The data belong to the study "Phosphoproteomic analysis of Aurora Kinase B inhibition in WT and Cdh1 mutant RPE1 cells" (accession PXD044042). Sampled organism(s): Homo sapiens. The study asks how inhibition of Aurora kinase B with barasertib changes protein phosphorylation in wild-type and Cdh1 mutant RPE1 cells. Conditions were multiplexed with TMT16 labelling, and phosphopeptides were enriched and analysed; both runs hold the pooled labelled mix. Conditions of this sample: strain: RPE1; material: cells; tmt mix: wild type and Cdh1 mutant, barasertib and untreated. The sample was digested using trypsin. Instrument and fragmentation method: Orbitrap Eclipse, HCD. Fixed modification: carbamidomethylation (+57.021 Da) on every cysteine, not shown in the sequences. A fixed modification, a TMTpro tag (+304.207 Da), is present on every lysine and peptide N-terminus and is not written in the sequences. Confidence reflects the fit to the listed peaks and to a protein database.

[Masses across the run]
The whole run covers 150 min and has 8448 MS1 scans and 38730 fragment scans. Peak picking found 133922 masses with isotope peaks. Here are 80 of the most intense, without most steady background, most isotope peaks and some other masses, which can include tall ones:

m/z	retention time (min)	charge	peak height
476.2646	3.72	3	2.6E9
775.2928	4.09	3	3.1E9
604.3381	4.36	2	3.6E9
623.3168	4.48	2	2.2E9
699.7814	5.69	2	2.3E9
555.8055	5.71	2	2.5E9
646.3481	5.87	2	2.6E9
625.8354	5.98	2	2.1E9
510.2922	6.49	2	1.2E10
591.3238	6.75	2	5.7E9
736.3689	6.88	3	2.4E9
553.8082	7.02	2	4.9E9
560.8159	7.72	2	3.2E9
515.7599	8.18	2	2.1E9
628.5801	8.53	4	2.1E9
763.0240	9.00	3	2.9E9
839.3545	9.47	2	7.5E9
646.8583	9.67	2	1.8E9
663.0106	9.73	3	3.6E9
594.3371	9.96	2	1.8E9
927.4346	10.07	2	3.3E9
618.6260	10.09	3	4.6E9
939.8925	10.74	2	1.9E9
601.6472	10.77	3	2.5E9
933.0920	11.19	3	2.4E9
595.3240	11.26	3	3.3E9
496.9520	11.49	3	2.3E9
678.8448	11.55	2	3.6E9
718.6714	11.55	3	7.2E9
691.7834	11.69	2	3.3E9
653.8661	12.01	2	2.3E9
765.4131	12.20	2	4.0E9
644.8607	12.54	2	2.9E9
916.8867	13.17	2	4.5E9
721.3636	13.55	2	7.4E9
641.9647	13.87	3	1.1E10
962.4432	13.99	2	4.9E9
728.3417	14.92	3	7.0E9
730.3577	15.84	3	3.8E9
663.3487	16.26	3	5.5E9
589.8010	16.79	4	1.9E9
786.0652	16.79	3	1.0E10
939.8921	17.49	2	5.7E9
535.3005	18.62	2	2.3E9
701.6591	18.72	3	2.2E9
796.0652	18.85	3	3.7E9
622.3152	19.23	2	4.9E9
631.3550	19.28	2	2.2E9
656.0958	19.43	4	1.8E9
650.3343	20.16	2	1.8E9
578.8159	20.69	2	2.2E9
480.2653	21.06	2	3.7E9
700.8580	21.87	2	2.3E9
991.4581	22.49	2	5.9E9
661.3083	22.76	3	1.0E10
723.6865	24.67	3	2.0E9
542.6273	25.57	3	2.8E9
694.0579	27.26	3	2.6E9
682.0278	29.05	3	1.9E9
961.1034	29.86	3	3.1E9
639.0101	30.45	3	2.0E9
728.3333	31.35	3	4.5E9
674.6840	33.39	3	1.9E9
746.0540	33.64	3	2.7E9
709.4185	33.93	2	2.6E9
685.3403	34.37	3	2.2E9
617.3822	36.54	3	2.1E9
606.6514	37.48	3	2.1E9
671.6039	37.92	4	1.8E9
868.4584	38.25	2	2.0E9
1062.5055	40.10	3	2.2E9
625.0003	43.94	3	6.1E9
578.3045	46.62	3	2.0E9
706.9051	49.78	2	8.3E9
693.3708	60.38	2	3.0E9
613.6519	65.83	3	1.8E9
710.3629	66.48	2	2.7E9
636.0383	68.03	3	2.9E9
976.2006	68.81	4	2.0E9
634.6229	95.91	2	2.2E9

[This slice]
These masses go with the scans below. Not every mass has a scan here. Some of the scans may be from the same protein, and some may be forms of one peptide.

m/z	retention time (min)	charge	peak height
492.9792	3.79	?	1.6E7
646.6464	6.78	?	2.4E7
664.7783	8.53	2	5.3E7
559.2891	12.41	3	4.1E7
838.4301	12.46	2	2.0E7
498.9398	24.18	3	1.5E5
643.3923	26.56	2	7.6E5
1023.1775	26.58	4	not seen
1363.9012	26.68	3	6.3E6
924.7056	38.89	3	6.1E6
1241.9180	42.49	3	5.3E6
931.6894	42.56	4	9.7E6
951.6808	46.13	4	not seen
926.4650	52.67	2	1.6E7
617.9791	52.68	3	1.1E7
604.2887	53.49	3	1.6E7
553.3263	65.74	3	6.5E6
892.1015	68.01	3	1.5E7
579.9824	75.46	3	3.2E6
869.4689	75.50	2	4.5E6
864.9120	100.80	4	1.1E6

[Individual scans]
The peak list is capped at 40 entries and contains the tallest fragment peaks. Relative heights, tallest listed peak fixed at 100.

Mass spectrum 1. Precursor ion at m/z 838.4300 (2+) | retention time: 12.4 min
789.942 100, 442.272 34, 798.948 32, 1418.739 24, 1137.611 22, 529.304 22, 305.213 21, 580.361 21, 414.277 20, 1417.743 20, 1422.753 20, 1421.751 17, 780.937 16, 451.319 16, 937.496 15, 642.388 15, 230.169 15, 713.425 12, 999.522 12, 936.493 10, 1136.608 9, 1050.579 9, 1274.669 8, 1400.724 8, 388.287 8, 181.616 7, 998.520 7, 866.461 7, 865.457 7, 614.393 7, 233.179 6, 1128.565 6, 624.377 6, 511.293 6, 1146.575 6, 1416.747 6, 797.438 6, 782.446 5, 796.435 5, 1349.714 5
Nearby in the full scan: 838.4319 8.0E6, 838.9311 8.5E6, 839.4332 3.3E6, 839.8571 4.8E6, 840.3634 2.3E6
Possible sequences: {"HSLAS[Phospho]TDEK": "98%"}
Protein: Prolow-density lipoprotein receptor-related protein 1 (LRP1, Q07954)
Identified fragments: 305.213 -> whole tag; 414.277 -> a1; 442.272 -> b1; 451.319 -> y1; 511.293 -> b2-H2O; 529.304 -> b2; 580.361 -> y2; 614.393 -> a3; 624.377 -> b3-H2O; 642.388 -> b3; 713.425 -> b4; 782.446 -> b5-H3PO4; 796.435 -> y4; 865.457 -> y5-H3PO4; 866.461 -> y5-H3PO4 13C; 936.493 -> y6-H3PO4; 998.520 -> b7-H3PO4; 1136.608 -> y8-H3PO4

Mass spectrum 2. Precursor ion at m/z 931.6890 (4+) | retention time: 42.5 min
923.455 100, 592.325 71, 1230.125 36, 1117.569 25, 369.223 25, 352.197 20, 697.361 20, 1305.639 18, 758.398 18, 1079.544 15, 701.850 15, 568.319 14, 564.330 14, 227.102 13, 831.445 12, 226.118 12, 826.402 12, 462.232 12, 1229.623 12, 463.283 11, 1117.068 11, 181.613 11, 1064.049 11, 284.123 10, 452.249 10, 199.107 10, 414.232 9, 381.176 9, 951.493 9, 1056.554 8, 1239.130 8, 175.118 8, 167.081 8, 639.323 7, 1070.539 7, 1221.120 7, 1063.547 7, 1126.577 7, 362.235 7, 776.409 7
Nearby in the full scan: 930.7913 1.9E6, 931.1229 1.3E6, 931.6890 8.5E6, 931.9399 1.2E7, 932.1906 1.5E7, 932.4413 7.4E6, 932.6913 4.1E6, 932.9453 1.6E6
Possible sequences: {"GTEPSPGGT[Phospho]PQPSRPVS[Phospho]PAGPPEGVPEEAQPPR": "60%", "GTEPSPGGT[Phospho]PQPS[Phospho]RPVSPAGPPEGVPEEAQPPR": "15%", "GTEPS[Phospho]PGGTPQPSRPVS[Phospho]PAGPPEGVPEEAQPPR": "10%", "anything else": "15%"}
Protein: B-cell CLL/lymphoma 7 protein family member C (BCL7C, Q8WUZ0)
Identified fragments (top candidate): 175.118 -> y1; 199.107 -> internal EP-CO; 226.118 -> internal PQ; 227.102 -> internal EP; 284.123 -> internal PEG; 352.197 -> y3-NH3; 362.235 -> b1; 369.223 -> y3; 381.176 -> internal GPPE; 462.232 -> y8²⁺; 463.283 -> b2; 564.330 -> a3; 568.319 -> y5; 592.325 -> b3; 697.361 -> y6; 701.850 -> y13²⁺; 758.398 -> b5-H2O; 776.409 -> b5; 826.402 -> y7; 923.455 -> y8; 1070.539 -> b9-H3PO4; 1079.544 -> y10; 1117.068 -> y22-H3PO4²⁺; 1117.569 -> y22-H3PO4²⁺ 13C; 1229.623 -> y24-H3PO4²⁺; 1305.639 -> y12

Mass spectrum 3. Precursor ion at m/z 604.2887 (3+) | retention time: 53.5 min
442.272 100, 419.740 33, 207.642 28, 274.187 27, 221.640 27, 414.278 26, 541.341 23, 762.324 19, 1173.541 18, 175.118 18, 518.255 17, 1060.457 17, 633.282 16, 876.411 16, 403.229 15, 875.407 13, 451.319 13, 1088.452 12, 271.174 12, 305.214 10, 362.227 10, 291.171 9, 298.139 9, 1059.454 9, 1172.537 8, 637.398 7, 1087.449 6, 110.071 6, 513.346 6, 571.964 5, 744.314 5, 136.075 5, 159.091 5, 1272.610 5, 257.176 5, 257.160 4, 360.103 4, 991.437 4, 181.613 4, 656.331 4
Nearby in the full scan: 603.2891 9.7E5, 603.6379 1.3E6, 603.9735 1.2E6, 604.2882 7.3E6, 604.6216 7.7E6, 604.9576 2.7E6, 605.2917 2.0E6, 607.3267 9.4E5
Possible sequences: {"HVLS[Phospho]DLEDDEVR": "99%"}
Protein: Ninein (NIN, Q8N4C6)
Identified fragments: 110.071 -> imm. H; 175.118 -> y1; 221.640 -> b1²⁺; 257.160 -> y2-NH3; 271.174 -> b2²⁺; 274.187 -> y2; 305.214 -> whole tag; 360.103 -> internal EDD; 362.227 -> b4-H3PO4²⁺; 403.229 -> y3; 414.278 -> a1; 419.740 -> b5-H3PO4²⁺; 442.272 -> b1; 513.346 -> a2; 518.255 -> y4; 541.341 -> b2; 633.282 -> y5; 744.314 -> y6-H2O; 762.324 -> y6; 875.407 -> y7; 1059.454 -> y9-H3PO4; 1172.537 -> y10-H3PO4

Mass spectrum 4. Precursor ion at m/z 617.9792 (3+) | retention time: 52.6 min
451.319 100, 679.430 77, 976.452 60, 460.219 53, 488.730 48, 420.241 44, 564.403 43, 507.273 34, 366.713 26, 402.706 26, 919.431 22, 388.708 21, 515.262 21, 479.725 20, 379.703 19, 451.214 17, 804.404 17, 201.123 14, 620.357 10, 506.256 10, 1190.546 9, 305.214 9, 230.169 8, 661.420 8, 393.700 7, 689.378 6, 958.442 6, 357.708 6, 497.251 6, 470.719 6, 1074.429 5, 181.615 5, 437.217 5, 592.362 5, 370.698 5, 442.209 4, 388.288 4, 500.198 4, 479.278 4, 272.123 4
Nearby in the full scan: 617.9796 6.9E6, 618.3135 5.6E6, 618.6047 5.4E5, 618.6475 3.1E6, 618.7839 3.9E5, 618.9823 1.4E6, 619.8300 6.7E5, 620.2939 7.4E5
Possible sequences: {"DSLS[Phospho]DDGVDLK": "99%"}
Protein: Tyrosine-protein kinase Lyn (LYN, P07948)
Identified fragments: 201.123 -> internal SL; 272.123 -> internal DGV; 305.214 -> whole tag; 420.241 -> b1; 451.319 -> y1; 479.278 -> a2; 507.273 -> b2; 564.403 -> y2; 592.362 -> a3; 620.357 -> b3; 661.420 -> y3-H2O; 679.430 -> y3; 689.378 -> b4-H3PO4; 804.404 -> b5-H3PO4; 919.431 -> b6-H3PO4; 976.452 -> b7-H3PO4; 1074.429 -> b7; 1190.546 -> b9-H3PO4

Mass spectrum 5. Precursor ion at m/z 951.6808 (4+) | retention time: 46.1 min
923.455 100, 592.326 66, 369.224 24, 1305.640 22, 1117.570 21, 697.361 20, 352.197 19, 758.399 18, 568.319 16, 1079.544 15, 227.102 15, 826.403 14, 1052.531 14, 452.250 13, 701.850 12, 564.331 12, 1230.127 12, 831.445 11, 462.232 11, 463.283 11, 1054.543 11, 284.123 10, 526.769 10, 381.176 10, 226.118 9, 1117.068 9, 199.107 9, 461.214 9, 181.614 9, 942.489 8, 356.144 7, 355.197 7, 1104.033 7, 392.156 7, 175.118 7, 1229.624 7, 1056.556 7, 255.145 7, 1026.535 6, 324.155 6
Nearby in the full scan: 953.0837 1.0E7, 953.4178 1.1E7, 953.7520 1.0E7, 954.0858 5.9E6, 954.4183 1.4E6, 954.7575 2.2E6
Possible sequences: {"GTEPS[Phospho]PGGT[Phospho]PQPSRPVS[Phospho]PAGPPEGVPEEAQPPR": "70%", "GTEPS[Phospho]PGGT[Phospho]PQPS[Phospho]RPVSPAGPPEGVPEEAQPPR": "20%"}
Protein: B-cell CLL/lymphoma 7 protein family member C (BCL7C, Q8WUZ0)
Identified fragments (top candidate): 175.118 -> y1; 199.107 -> internal EP-CO; 226.118 -> internal PQ; 227.102 -> internal EP; 255.145 -> y2-NH3; 284.123 -> internal PEG; 324.155 -> internal PPE; 352.197 -> y3-NH3; 356.144 -> internal PEE; 369.224 -> y3; 381.176 -> internal GPPE; 462.232 -> y8²⁺; 463.283 -> b2; 564.331 -> a3; 568.319 -> y5; 592.326 -> b3; 697.361 -> y6; 701.850 -> y13²⁺; 758.399 -> b5-H3PO4; 826.403 -> y7; 923.455 -> y8; 1079.544 -> y10; 1117.068 -> y22-H3PO4²⁺; 1117.570 -> y22-H3PO4²⁺ 13C; 1229.624 -> y24-H3PO4²⁺; 1230.127 -> y24-H3PO4²⁺ 13C; 1305.640 -> y12

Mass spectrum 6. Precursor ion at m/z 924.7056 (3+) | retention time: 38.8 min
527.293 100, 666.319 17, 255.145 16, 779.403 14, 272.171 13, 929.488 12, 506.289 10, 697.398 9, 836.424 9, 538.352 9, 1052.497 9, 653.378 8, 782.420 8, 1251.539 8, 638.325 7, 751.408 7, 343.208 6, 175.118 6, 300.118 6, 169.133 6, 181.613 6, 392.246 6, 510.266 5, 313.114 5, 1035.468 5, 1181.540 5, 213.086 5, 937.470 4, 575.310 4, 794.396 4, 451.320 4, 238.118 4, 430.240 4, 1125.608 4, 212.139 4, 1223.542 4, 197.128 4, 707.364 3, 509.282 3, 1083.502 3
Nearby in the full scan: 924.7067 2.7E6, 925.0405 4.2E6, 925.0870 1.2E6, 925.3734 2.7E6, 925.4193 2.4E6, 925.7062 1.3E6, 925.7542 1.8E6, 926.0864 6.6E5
Possible sequences: {"SNCLGTDEDS[Phospho]QDS[Phospho]SDGIPSAPR": "50%", "SNCLGTDEDS[Phospho]QDSS[Phospho]DGIPSAPR": "40%", "SNCLGTDEDSQDS[Phospho]S[Phospho]DGIPSAPR": "10%"}
Protein: Histone acetyltransferase KAT5 (KAT5, Q92993)
Identified fragments (top candidate): 175.118 -> y1; 255.145 -> y2-NH3; 272.171 -> y2; 343.208 -> y3; 392.246 -> b1; 430.240 -> y4; 506.289 -> b2; 509.282 -> y5-H2O; 510.266 -> y5-NH3; 527.293 -> y5; 638.325 -> a3; 666.319 -> b3; 697.398 -> y7; 751.408 -> a4; 779.403 -> b4; 836.424 -> b5; 937.470 -> b6; 1035.468 -> b7-NH3; 1052.497 -> b7; 1083.502 -> y11-H3PO4; 1181.540 -> b8

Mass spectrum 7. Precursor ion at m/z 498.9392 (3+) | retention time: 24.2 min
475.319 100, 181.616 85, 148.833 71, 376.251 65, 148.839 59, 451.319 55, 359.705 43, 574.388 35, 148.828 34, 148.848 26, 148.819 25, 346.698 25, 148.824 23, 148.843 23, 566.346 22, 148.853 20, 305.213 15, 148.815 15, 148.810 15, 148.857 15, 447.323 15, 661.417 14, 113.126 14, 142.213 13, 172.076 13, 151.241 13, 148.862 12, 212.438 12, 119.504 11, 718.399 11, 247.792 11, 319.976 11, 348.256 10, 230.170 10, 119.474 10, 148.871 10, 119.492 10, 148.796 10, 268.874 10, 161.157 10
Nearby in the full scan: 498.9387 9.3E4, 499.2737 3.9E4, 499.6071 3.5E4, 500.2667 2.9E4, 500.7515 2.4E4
Possible sequences: {"AVVSTS[Phospho]DK": "55%", "AVVST[Phospho]SDK": "35%", "AVVS[Phospho]TSDK": "5%"}
Protein: Receptor-type tyrosine-protein phosphatase epsilon (PTPRE, P23469)
Identified fragments (top candidate): 305.213 -> whole tag; 348.256 -> a1; 376.251 -> b1; 447.323 -> a2; 451.319 -> y1; 475.319 -> b2; 566.346 -> y2; 574.388 -> b3; 661.417 -> b4

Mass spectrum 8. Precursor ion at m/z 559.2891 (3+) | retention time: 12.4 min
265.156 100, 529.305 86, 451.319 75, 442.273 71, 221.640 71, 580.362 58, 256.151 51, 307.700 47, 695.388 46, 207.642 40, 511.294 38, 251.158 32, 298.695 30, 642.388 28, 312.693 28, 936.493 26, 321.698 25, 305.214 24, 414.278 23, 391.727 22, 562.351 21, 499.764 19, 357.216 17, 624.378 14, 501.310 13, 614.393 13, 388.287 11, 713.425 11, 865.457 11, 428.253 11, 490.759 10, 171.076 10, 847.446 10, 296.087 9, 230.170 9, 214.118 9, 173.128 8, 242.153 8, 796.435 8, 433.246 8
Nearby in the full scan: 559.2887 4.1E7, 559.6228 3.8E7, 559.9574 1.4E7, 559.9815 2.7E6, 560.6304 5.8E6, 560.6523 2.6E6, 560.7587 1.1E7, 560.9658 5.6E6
The same neutral mass as scan 1, at another charge and at about the same time. Shared peaks include scan 1's b1, b2, b3, b4, y1, y2 and y4.
Possible sequences: {"HSLAS[Phospho]TDEK": "99%"}
Protein: Prolow-density lipoprotein receptor-related protein 1 (LRP1, Q07954)
Identified fragments: 221.640 -> b1²⁺; 256.151 -> b2-H2O²⁺; 265.156 -> b2²⁺; 305.214 -> whole tag; 312.693 -> b3-H2O²⁺; 321.698 -> b3²⁺; 357.216 -> b4²⁺; 391.727 -> b5-H3PO4²⁺; 414.278 -> a1; 442.273 -> b1; 451.319 -> y1; 499.764 -> b7-H3PO4²⁺; 501.310 -> a2; 511.294 -> b2-H2O; 529.305 -> b2; 562.351 -> y2-H2O; 580.362 -> y2; 614.393 -> a3; 624.378 -> b3-H2O; 642.388 -> b3; 695.388 -> y3; 713.425 -> b4; 796.435 -> y4; 865.457 -> y5-H3PO4; 936.493 -> y6-H3PO4

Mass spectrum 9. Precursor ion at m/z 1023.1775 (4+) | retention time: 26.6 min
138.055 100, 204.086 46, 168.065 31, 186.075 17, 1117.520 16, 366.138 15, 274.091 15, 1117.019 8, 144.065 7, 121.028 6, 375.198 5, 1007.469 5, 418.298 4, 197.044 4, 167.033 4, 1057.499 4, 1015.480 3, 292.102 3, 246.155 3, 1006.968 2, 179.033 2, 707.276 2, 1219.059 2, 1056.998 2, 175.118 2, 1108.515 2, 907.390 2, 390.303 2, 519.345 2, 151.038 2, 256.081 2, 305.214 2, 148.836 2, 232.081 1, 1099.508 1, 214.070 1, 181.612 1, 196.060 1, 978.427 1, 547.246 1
Possible sequences: {"LTSCATNASICGDEAR plus an N-glycan near 2060 Da; its composition is open": "90%"}
Protein: Prolow-density lipoprotein receptor-related protein 1 (LRP1, Q07954)
Identified fragments: 138.055 -> HexNAc fragment oxonium; 144.065 -> HexNAc fragment oxonium; 168.065 -> HexNAc-2H2O oxonium; 175.118 -> y1; 186.075 -> HexNAc-H2O oxonium; 204.086 -> HexNAc oxonium; 246.155 -> y2; 274.091 -> NeuAc-H2O oxonium; 292.102 -> NeuAc oxonium; 305.214 -> whole tag; 366.138 -> HexHexNAc oxonium; 375.198 -> y3; 390.303 -> a1; 418.298 -> b1; 519.345 -> b2; 547.246 -> y5; 707.276 -> y6; 907.390 -> y8; 978.427 -> y9; 1015.480 -> Y0²⁺; 1117.019 -> Y1²⁺; 1117.520 -> Y1²⁺ 13C

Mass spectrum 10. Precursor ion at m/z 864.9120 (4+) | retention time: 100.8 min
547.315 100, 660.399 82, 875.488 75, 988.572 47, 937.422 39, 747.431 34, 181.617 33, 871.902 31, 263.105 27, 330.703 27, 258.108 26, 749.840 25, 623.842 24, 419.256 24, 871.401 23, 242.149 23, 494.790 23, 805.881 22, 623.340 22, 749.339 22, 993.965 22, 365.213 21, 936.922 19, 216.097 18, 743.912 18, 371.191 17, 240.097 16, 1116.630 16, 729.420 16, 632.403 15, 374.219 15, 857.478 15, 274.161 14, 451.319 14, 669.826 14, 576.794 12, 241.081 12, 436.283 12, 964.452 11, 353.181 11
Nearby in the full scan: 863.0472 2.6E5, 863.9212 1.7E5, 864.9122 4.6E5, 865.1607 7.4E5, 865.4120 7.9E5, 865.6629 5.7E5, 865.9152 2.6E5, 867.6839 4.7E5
Possible sequences: {"NQISQLQEQLMMLCADCDRAS[Phospho]EK": "99%"}
Protein: Ninein (NIN, Q8N4C6)
Identified fragments: 216.097 -> internal SQ; 240.097 -> internal QE-H2O; 242.149 -> internal QI; 258.108 -> internal QE; 353.181 -> internal LQE-H2O; 371.191 -> internal LQE; 419.256 -> b1; 451.319 -> y1; 547.315 -> b2; 632.403 -> a3; 660.399 -> b3; 729.420 -> b4-H2O; 747.431 -> b4; 749.339 -> y10-H3PO4²⁺; 749.840 -> y10-H3PO4²⁺ 13C; 805.881 -> y11-H3PO4²⁺; 857.478 -> b5-H2O; 871.401 -> y12-H3PO4²⁺; 871.902 -> y12-H3PO4²⁺ 13C; 875.488 -> b5; 936.922 -> y13-H3PO4²⁺; 937.422 -> y13-H3PO4²⁺ 13C; 988.572 -> b6; 1116.630 -> b7

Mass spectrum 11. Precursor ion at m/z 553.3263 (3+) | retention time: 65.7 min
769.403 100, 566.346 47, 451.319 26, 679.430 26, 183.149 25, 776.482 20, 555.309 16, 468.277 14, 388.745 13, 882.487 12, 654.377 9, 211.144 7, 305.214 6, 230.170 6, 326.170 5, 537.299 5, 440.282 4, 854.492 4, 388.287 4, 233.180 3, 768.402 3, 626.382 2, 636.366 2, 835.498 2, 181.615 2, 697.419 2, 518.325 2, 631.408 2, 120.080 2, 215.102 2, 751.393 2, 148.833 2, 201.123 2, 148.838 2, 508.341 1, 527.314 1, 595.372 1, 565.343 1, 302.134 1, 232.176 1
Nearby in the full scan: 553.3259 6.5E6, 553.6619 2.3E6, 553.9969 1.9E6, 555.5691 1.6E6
Possible sequences: {"YSVDIPLDK": "99%"}
Protein: Large ribosomal subunit protein eL27 (RPL27, P61353)
Identified fragments: 183.149 -> internal IP-CO; 211.144 -> internal IP; 215.102 -> internal VD; 302.134 -> internal SVD; 305.214 -> whole tag; 326.170 -> internal DIP; 388.745 -> y4²⁺; 440.282 -> a1; 451.319 -> y1; 468.277 -> b1; 527.314 -> a2; 537.299 -> b2-H2O; 555.309 -> b2; 566.346 -> y2; 626.382 -> a3; 636.366 -> b3-H2O; 654.377 -> b3; 679.430 -> y3; 751.393 -> b4-H2O; 769.403 -> b4; 776.482 -> y4; 854.492 -> a5; 882.487 -> b5

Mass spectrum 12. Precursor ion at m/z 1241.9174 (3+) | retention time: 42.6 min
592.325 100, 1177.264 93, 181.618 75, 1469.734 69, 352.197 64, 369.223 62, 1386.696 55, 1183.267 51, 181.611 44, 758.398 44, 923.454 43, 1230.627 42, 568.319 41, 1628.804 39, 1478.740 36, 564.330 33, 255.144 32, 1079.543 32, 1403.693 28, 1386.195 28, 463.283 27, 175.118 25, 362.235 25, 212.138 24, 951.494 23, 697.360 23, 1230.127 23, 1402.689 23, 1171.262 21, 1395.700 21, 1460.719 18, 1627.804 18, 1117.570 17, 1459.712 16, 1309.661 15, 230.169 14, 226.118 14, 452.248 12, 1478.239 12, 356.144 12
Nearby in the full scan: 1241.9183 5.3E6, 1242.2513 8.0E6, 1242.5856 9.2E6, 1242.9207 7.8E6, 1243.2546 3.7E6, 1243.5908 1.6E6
Possible sequences: {"GTEPS[Phospho]PGGTPQPSRPVS[Phospho]PAGPPEGVPEEAQPPR": "40%", "GTEPS[Phospho]PGGT[Phospho]PQPSRPVSPAGPPEGVPEEAQPPR": "30%", "GTEPS[Phospho]PGGTPQPS[Phospho]RPVSPAGPPEGVPEEAQPPR": "15%", "anything else": "15%"}
Protein: B-cell CLL/lymphoma 7 protein family member C (BCL7C, Q8WUZ0)
Identified fragments (top candidate): 175.118 -> y1; 226.118 -> internal PQ; 255.144 -> y2-NH3; 352.197 -> y3-NH3; 356.144 -> internal PEE; 362.235 -> b1; 369.223 -> y3; 463.283 -> b2; 564.330 -> a3; 568.319 -> y5; 592.325 -> b3; 697.360 -> y6; 758.398 -> b5-H3PO4; 923.454 -> y8; 1079.543 -> y10; 1402.689 -> y13; 1403.693 -> y13 13C; 1459.712 -> y14; 1460.719 -> y14 13C; 1627.804 -> y16

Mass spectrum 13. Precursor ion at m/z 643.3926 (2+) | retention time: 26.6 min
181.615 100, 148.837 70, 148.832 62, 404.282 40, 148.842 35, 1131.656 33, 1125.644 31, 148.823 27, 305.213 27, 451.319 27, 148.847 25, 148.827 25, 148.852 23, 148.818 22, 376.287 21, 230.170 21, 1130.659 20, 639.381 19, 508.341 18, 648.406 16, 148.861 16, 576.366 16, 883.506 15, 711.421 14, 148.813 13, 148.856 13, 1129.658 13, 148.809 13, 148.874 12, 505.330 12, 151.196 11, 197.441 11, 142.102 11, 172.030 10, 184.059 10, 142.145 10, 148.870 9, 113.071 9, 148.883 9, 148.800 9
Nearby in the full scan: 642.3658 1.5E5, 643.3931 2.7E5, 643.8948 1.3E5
Possible sequences: {"VTAAMGK": "99%"}
Protein: Large ribosomal subunit protein eL27 (RPL27, P61353)
Identified fragments: 305.213 -> whole tag; 376.287 -> a1; 404.282 -> b1; 451.319 -> y1; 505.330 -> b2; 508.341 -> y2; 576.366 -> b3; 639.381 -> y3

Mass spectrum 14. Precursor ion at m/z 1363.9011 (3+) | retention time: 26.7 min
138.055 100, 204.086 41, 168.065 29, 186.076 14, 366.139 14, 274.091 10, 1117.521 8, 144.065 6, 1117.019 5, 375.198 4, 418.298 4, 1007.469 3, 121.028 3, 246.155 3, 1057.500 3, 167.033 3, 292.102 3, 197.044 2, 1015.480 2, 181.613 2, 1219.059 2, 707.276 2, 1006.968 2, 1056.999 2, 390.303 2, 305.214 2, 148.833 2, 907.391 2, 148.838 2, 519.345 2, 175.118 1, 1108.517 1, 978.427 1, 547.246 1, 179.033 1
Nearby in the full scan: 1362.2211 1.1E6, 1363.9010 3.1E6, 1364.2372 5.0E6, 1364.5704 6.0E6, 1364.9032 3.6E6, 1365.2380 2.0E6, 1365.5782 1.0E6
Possible sequences: {"LTSCATNASICGDEAR, glycosylated (about 2060 Da of glycan, composition uncertain)": "90%"}
Protein: Prolow-density lipoprotein receptor-related protein 1 (LRP1, Q07954)
Identified fragments: 138.055 -> HexNAc fragment oxonium; 144.065 -> HexNAc fragment oxonium; 168.065 -> HexNAc-2H2O oxonium; 175.118 -> y1; 186.076 -> HexNAc-H2O oxonium; 204.086 -> HexNAc oxonium; 246.155 -> y2; 274.091 -> NeuAc-H2O oxonium; 292.102 -> NeuAc oxonium; 305.214 -> whole tag; 366.139 -> HexHexNAc oxonium; 375.198 -> y3; 390.303 -> a1; 418.298 -> b1; 519.345 -> b2; 547.246 -> y5; 707.276 -> y6; 907.391 -> y8; 978.427 -> y9; 1015.480 -> Y0²⁺; 1117.019 -> Y1²⁺; 1117.521 -> Y1²⁺ 13C

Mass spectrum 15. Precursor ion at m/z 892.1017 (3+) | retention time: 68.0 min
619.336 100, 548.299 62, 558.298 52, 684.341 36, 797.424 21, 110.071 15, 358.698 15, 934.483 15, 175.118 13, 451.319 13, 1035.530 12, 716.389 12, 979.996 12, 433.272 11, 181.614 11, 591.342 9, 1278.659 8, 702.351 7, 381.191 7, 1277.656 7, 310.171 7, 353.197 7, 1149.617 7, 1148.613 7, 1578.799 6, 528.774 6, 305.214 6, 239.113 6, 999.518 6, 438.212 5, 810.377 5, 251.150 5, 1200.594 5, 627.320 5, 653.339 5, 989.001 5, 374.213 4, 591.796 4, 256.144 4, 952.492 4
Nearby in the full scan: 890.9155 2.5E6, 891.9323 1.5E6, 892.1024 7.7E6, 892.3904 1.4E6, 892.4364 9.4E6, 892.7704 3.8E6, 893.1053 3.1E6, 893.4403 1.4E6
Possible sequences: {"QDAPPWGSGVELTHLGS[Phospho]PSAQR": "99%"}
Protein: PH and SEC7 domain-containing protein 4 (PSD4, Q8NDX1)
Identified fragments: 110.071 -> imm. H; 175.118 -> y1; 239.113 -> internal TH; 251.150 -> internal HL; 305.214 -> whole tag; 374.213 -> y3; 381.191 -> internal PPW; 433.272 -> b1; 438.212 -> internal PPWG; 548.299 -> b2; 558.298 -> y5; 591.342 -> a3; 619.336 -> b3; 627.320 -> y6-H3PO4; 684.341 -> y7-H3PO4; 716.389 -> b4; 797.424 -> y8-H3PO4; 934.483 -> y9-H3PO4; 999.518 -> b6; 1035.530 -> y10-H3PO4; 1148.613 -> y11-H3PO4; 1149.617 -> y11-H3PO4 13C; 1200.594 -> b9; 1277.656 -> y12-H3PO4; 1278.659 -> y12-H3PO4 13C

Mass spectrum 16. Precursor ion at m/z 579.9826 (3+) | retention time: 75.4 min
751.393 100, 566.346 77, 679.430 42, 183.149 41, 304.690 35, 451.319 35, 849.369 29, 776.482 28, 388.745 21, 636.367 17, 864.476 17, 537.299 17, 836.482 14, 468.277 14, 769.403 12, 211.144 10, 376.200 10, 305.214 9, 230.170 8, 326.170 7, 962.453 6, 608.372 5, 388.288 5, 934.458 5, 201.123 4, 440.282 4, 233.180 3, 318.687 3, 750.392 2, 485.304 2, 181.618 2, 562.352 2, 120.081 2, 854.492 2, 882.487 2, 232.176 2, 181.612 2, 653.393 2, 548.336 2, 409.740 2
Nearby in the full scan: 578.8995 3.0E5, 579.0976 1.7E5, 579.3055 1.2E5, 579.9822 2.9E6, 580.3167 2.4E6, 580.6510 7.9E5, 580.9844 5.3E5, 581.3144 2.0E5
Relative to scan 11, the neutral mass is about 79.97 Da heavier. Recurring here: scan 11's b1, y1, y2, y3, y4 and y4²⁺. Shifted by that mass: that scan's b4 to 849.369, b5 to 962.453.
Possible sequences: {"YS[Phospho]VDIPLDK": "99%"}
Protein: Large ribosomal subunit protein eL27 (RPL27, P61353)
Identified fragments: 183.149 -> internal IP-CO; 211.144 -> internal IP; 305.214 -> whole tag; 326.170 -> internal DIP; 388.745 -> y4²⁺; 440.282 -> a1; 451.319 -> y1; 468.277 -> b1; 537.299 -> b2-H3PO4; 548.336 -> y2-H2O; 566.346 -> y2; 636.367 -> b3-H3PO4; 679.430 -> y3; 751.393 -> b4-H3PO4; 776.482 -> y4; 849.369 -> b4; 864.476 -> b5-H3PO4; 934.458 -> a5; 962.453 -> b5

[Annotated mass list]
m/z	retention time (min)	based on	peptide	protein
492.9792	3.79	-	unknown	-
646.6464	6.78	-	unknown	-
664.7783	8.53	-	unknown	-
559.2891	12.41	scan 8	HSLAS[Phospho]TDEK	LRP1
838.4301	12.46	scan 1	HSLAS[Phospho]TDEK	LRP1
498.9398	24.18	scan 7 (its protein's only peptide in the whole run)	AVVSTS[Phospho]DK (site uncertain)	PTPRE (rests on one peptide)
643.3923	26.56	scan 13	VTAAMGK	RPL27
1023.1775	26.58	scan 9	LTSCATNASICGDEAR plus an N-glycan near 2060 Da; its composition is open	LRP1
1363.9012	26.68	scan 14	LTSCATNASICGDEAR carrying about 2060 Da of N-glycan of unsettled composition	LRP1
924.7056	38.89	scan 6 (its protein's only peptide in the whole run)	SNCLGTDEDS[Phospho]QDS[Phospho]SDGIPSAPR (site uncertain)	KAT5 (rests on one peptide)
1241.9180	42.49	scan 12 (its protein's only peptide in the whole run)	GTEPS[Phospho]PGGTPQPSRPVS[Phospho]PAGPPEGVPEEAQPPR (site uncertain)	BCL7C (rests on one peptide)
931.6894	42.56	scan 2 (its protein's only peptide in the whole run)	GTEPSPGGT[Phospho]PQPSRPVS[Phospho]PAGPPEGVPEEAQPPR (site uncertain)	BCL7C (rests on one peptide)
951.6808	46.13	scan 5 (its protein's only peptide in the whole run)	GTEPS[Phospho]PGGT[Phospho]PQPSRPVS[Phospho]PAGPPEGVPEEAQPPR (site uncertain)	BCL7C (rests on one peptide)
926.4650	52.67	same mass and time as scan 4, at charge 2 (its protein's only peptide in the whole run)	DSLS[Phospho]DDGVDLK	LYN (rests on one peptide)
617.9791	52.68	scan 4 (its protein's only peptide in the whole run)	DSLS[Phospho]DDGVDLK	LYN (rests on one peptide)
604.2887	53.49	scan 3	HVLS[Phospho]DLEDDEVR	NIN
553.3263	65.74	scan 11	YSVDIPLDK	RPL27
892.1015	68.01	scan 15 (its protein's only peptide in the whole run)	QDAPPWGSGVELTHLGS[Phospho]PSAQR	PSD4 (rests on one peptide)
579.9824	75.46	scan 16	YS[Phospho]VDIPLDK	RPL27
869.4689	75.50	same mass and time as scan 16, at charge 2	YS[Phospho]VDIPLDK	RPL27
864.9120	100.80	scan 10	NQISQLQEQLMMLCADCDRAS[Phospho]EK	NIN

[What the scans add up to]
- Scans 1, 8, 9 and 14: 2 peptides of Prolow-density lipoprotein receptor-related protein 1 (LRP1, Q07954). These scans cover residues 3782-3797 and 4519-4527 of its 4544 residues.
- Scans 3 and 10: 2 peptides of Ninein (NIN, Q8N4C6). These scans cover residues 1142-1153 and 1198-1220 of its 2090 residues.
- Scans 11, 13 and 16: 2 peptides of Large ribosomal subunit protein eL27 (RPL27, P61353). These scans cover residues 53-59 and 85-93 of its 136 residues.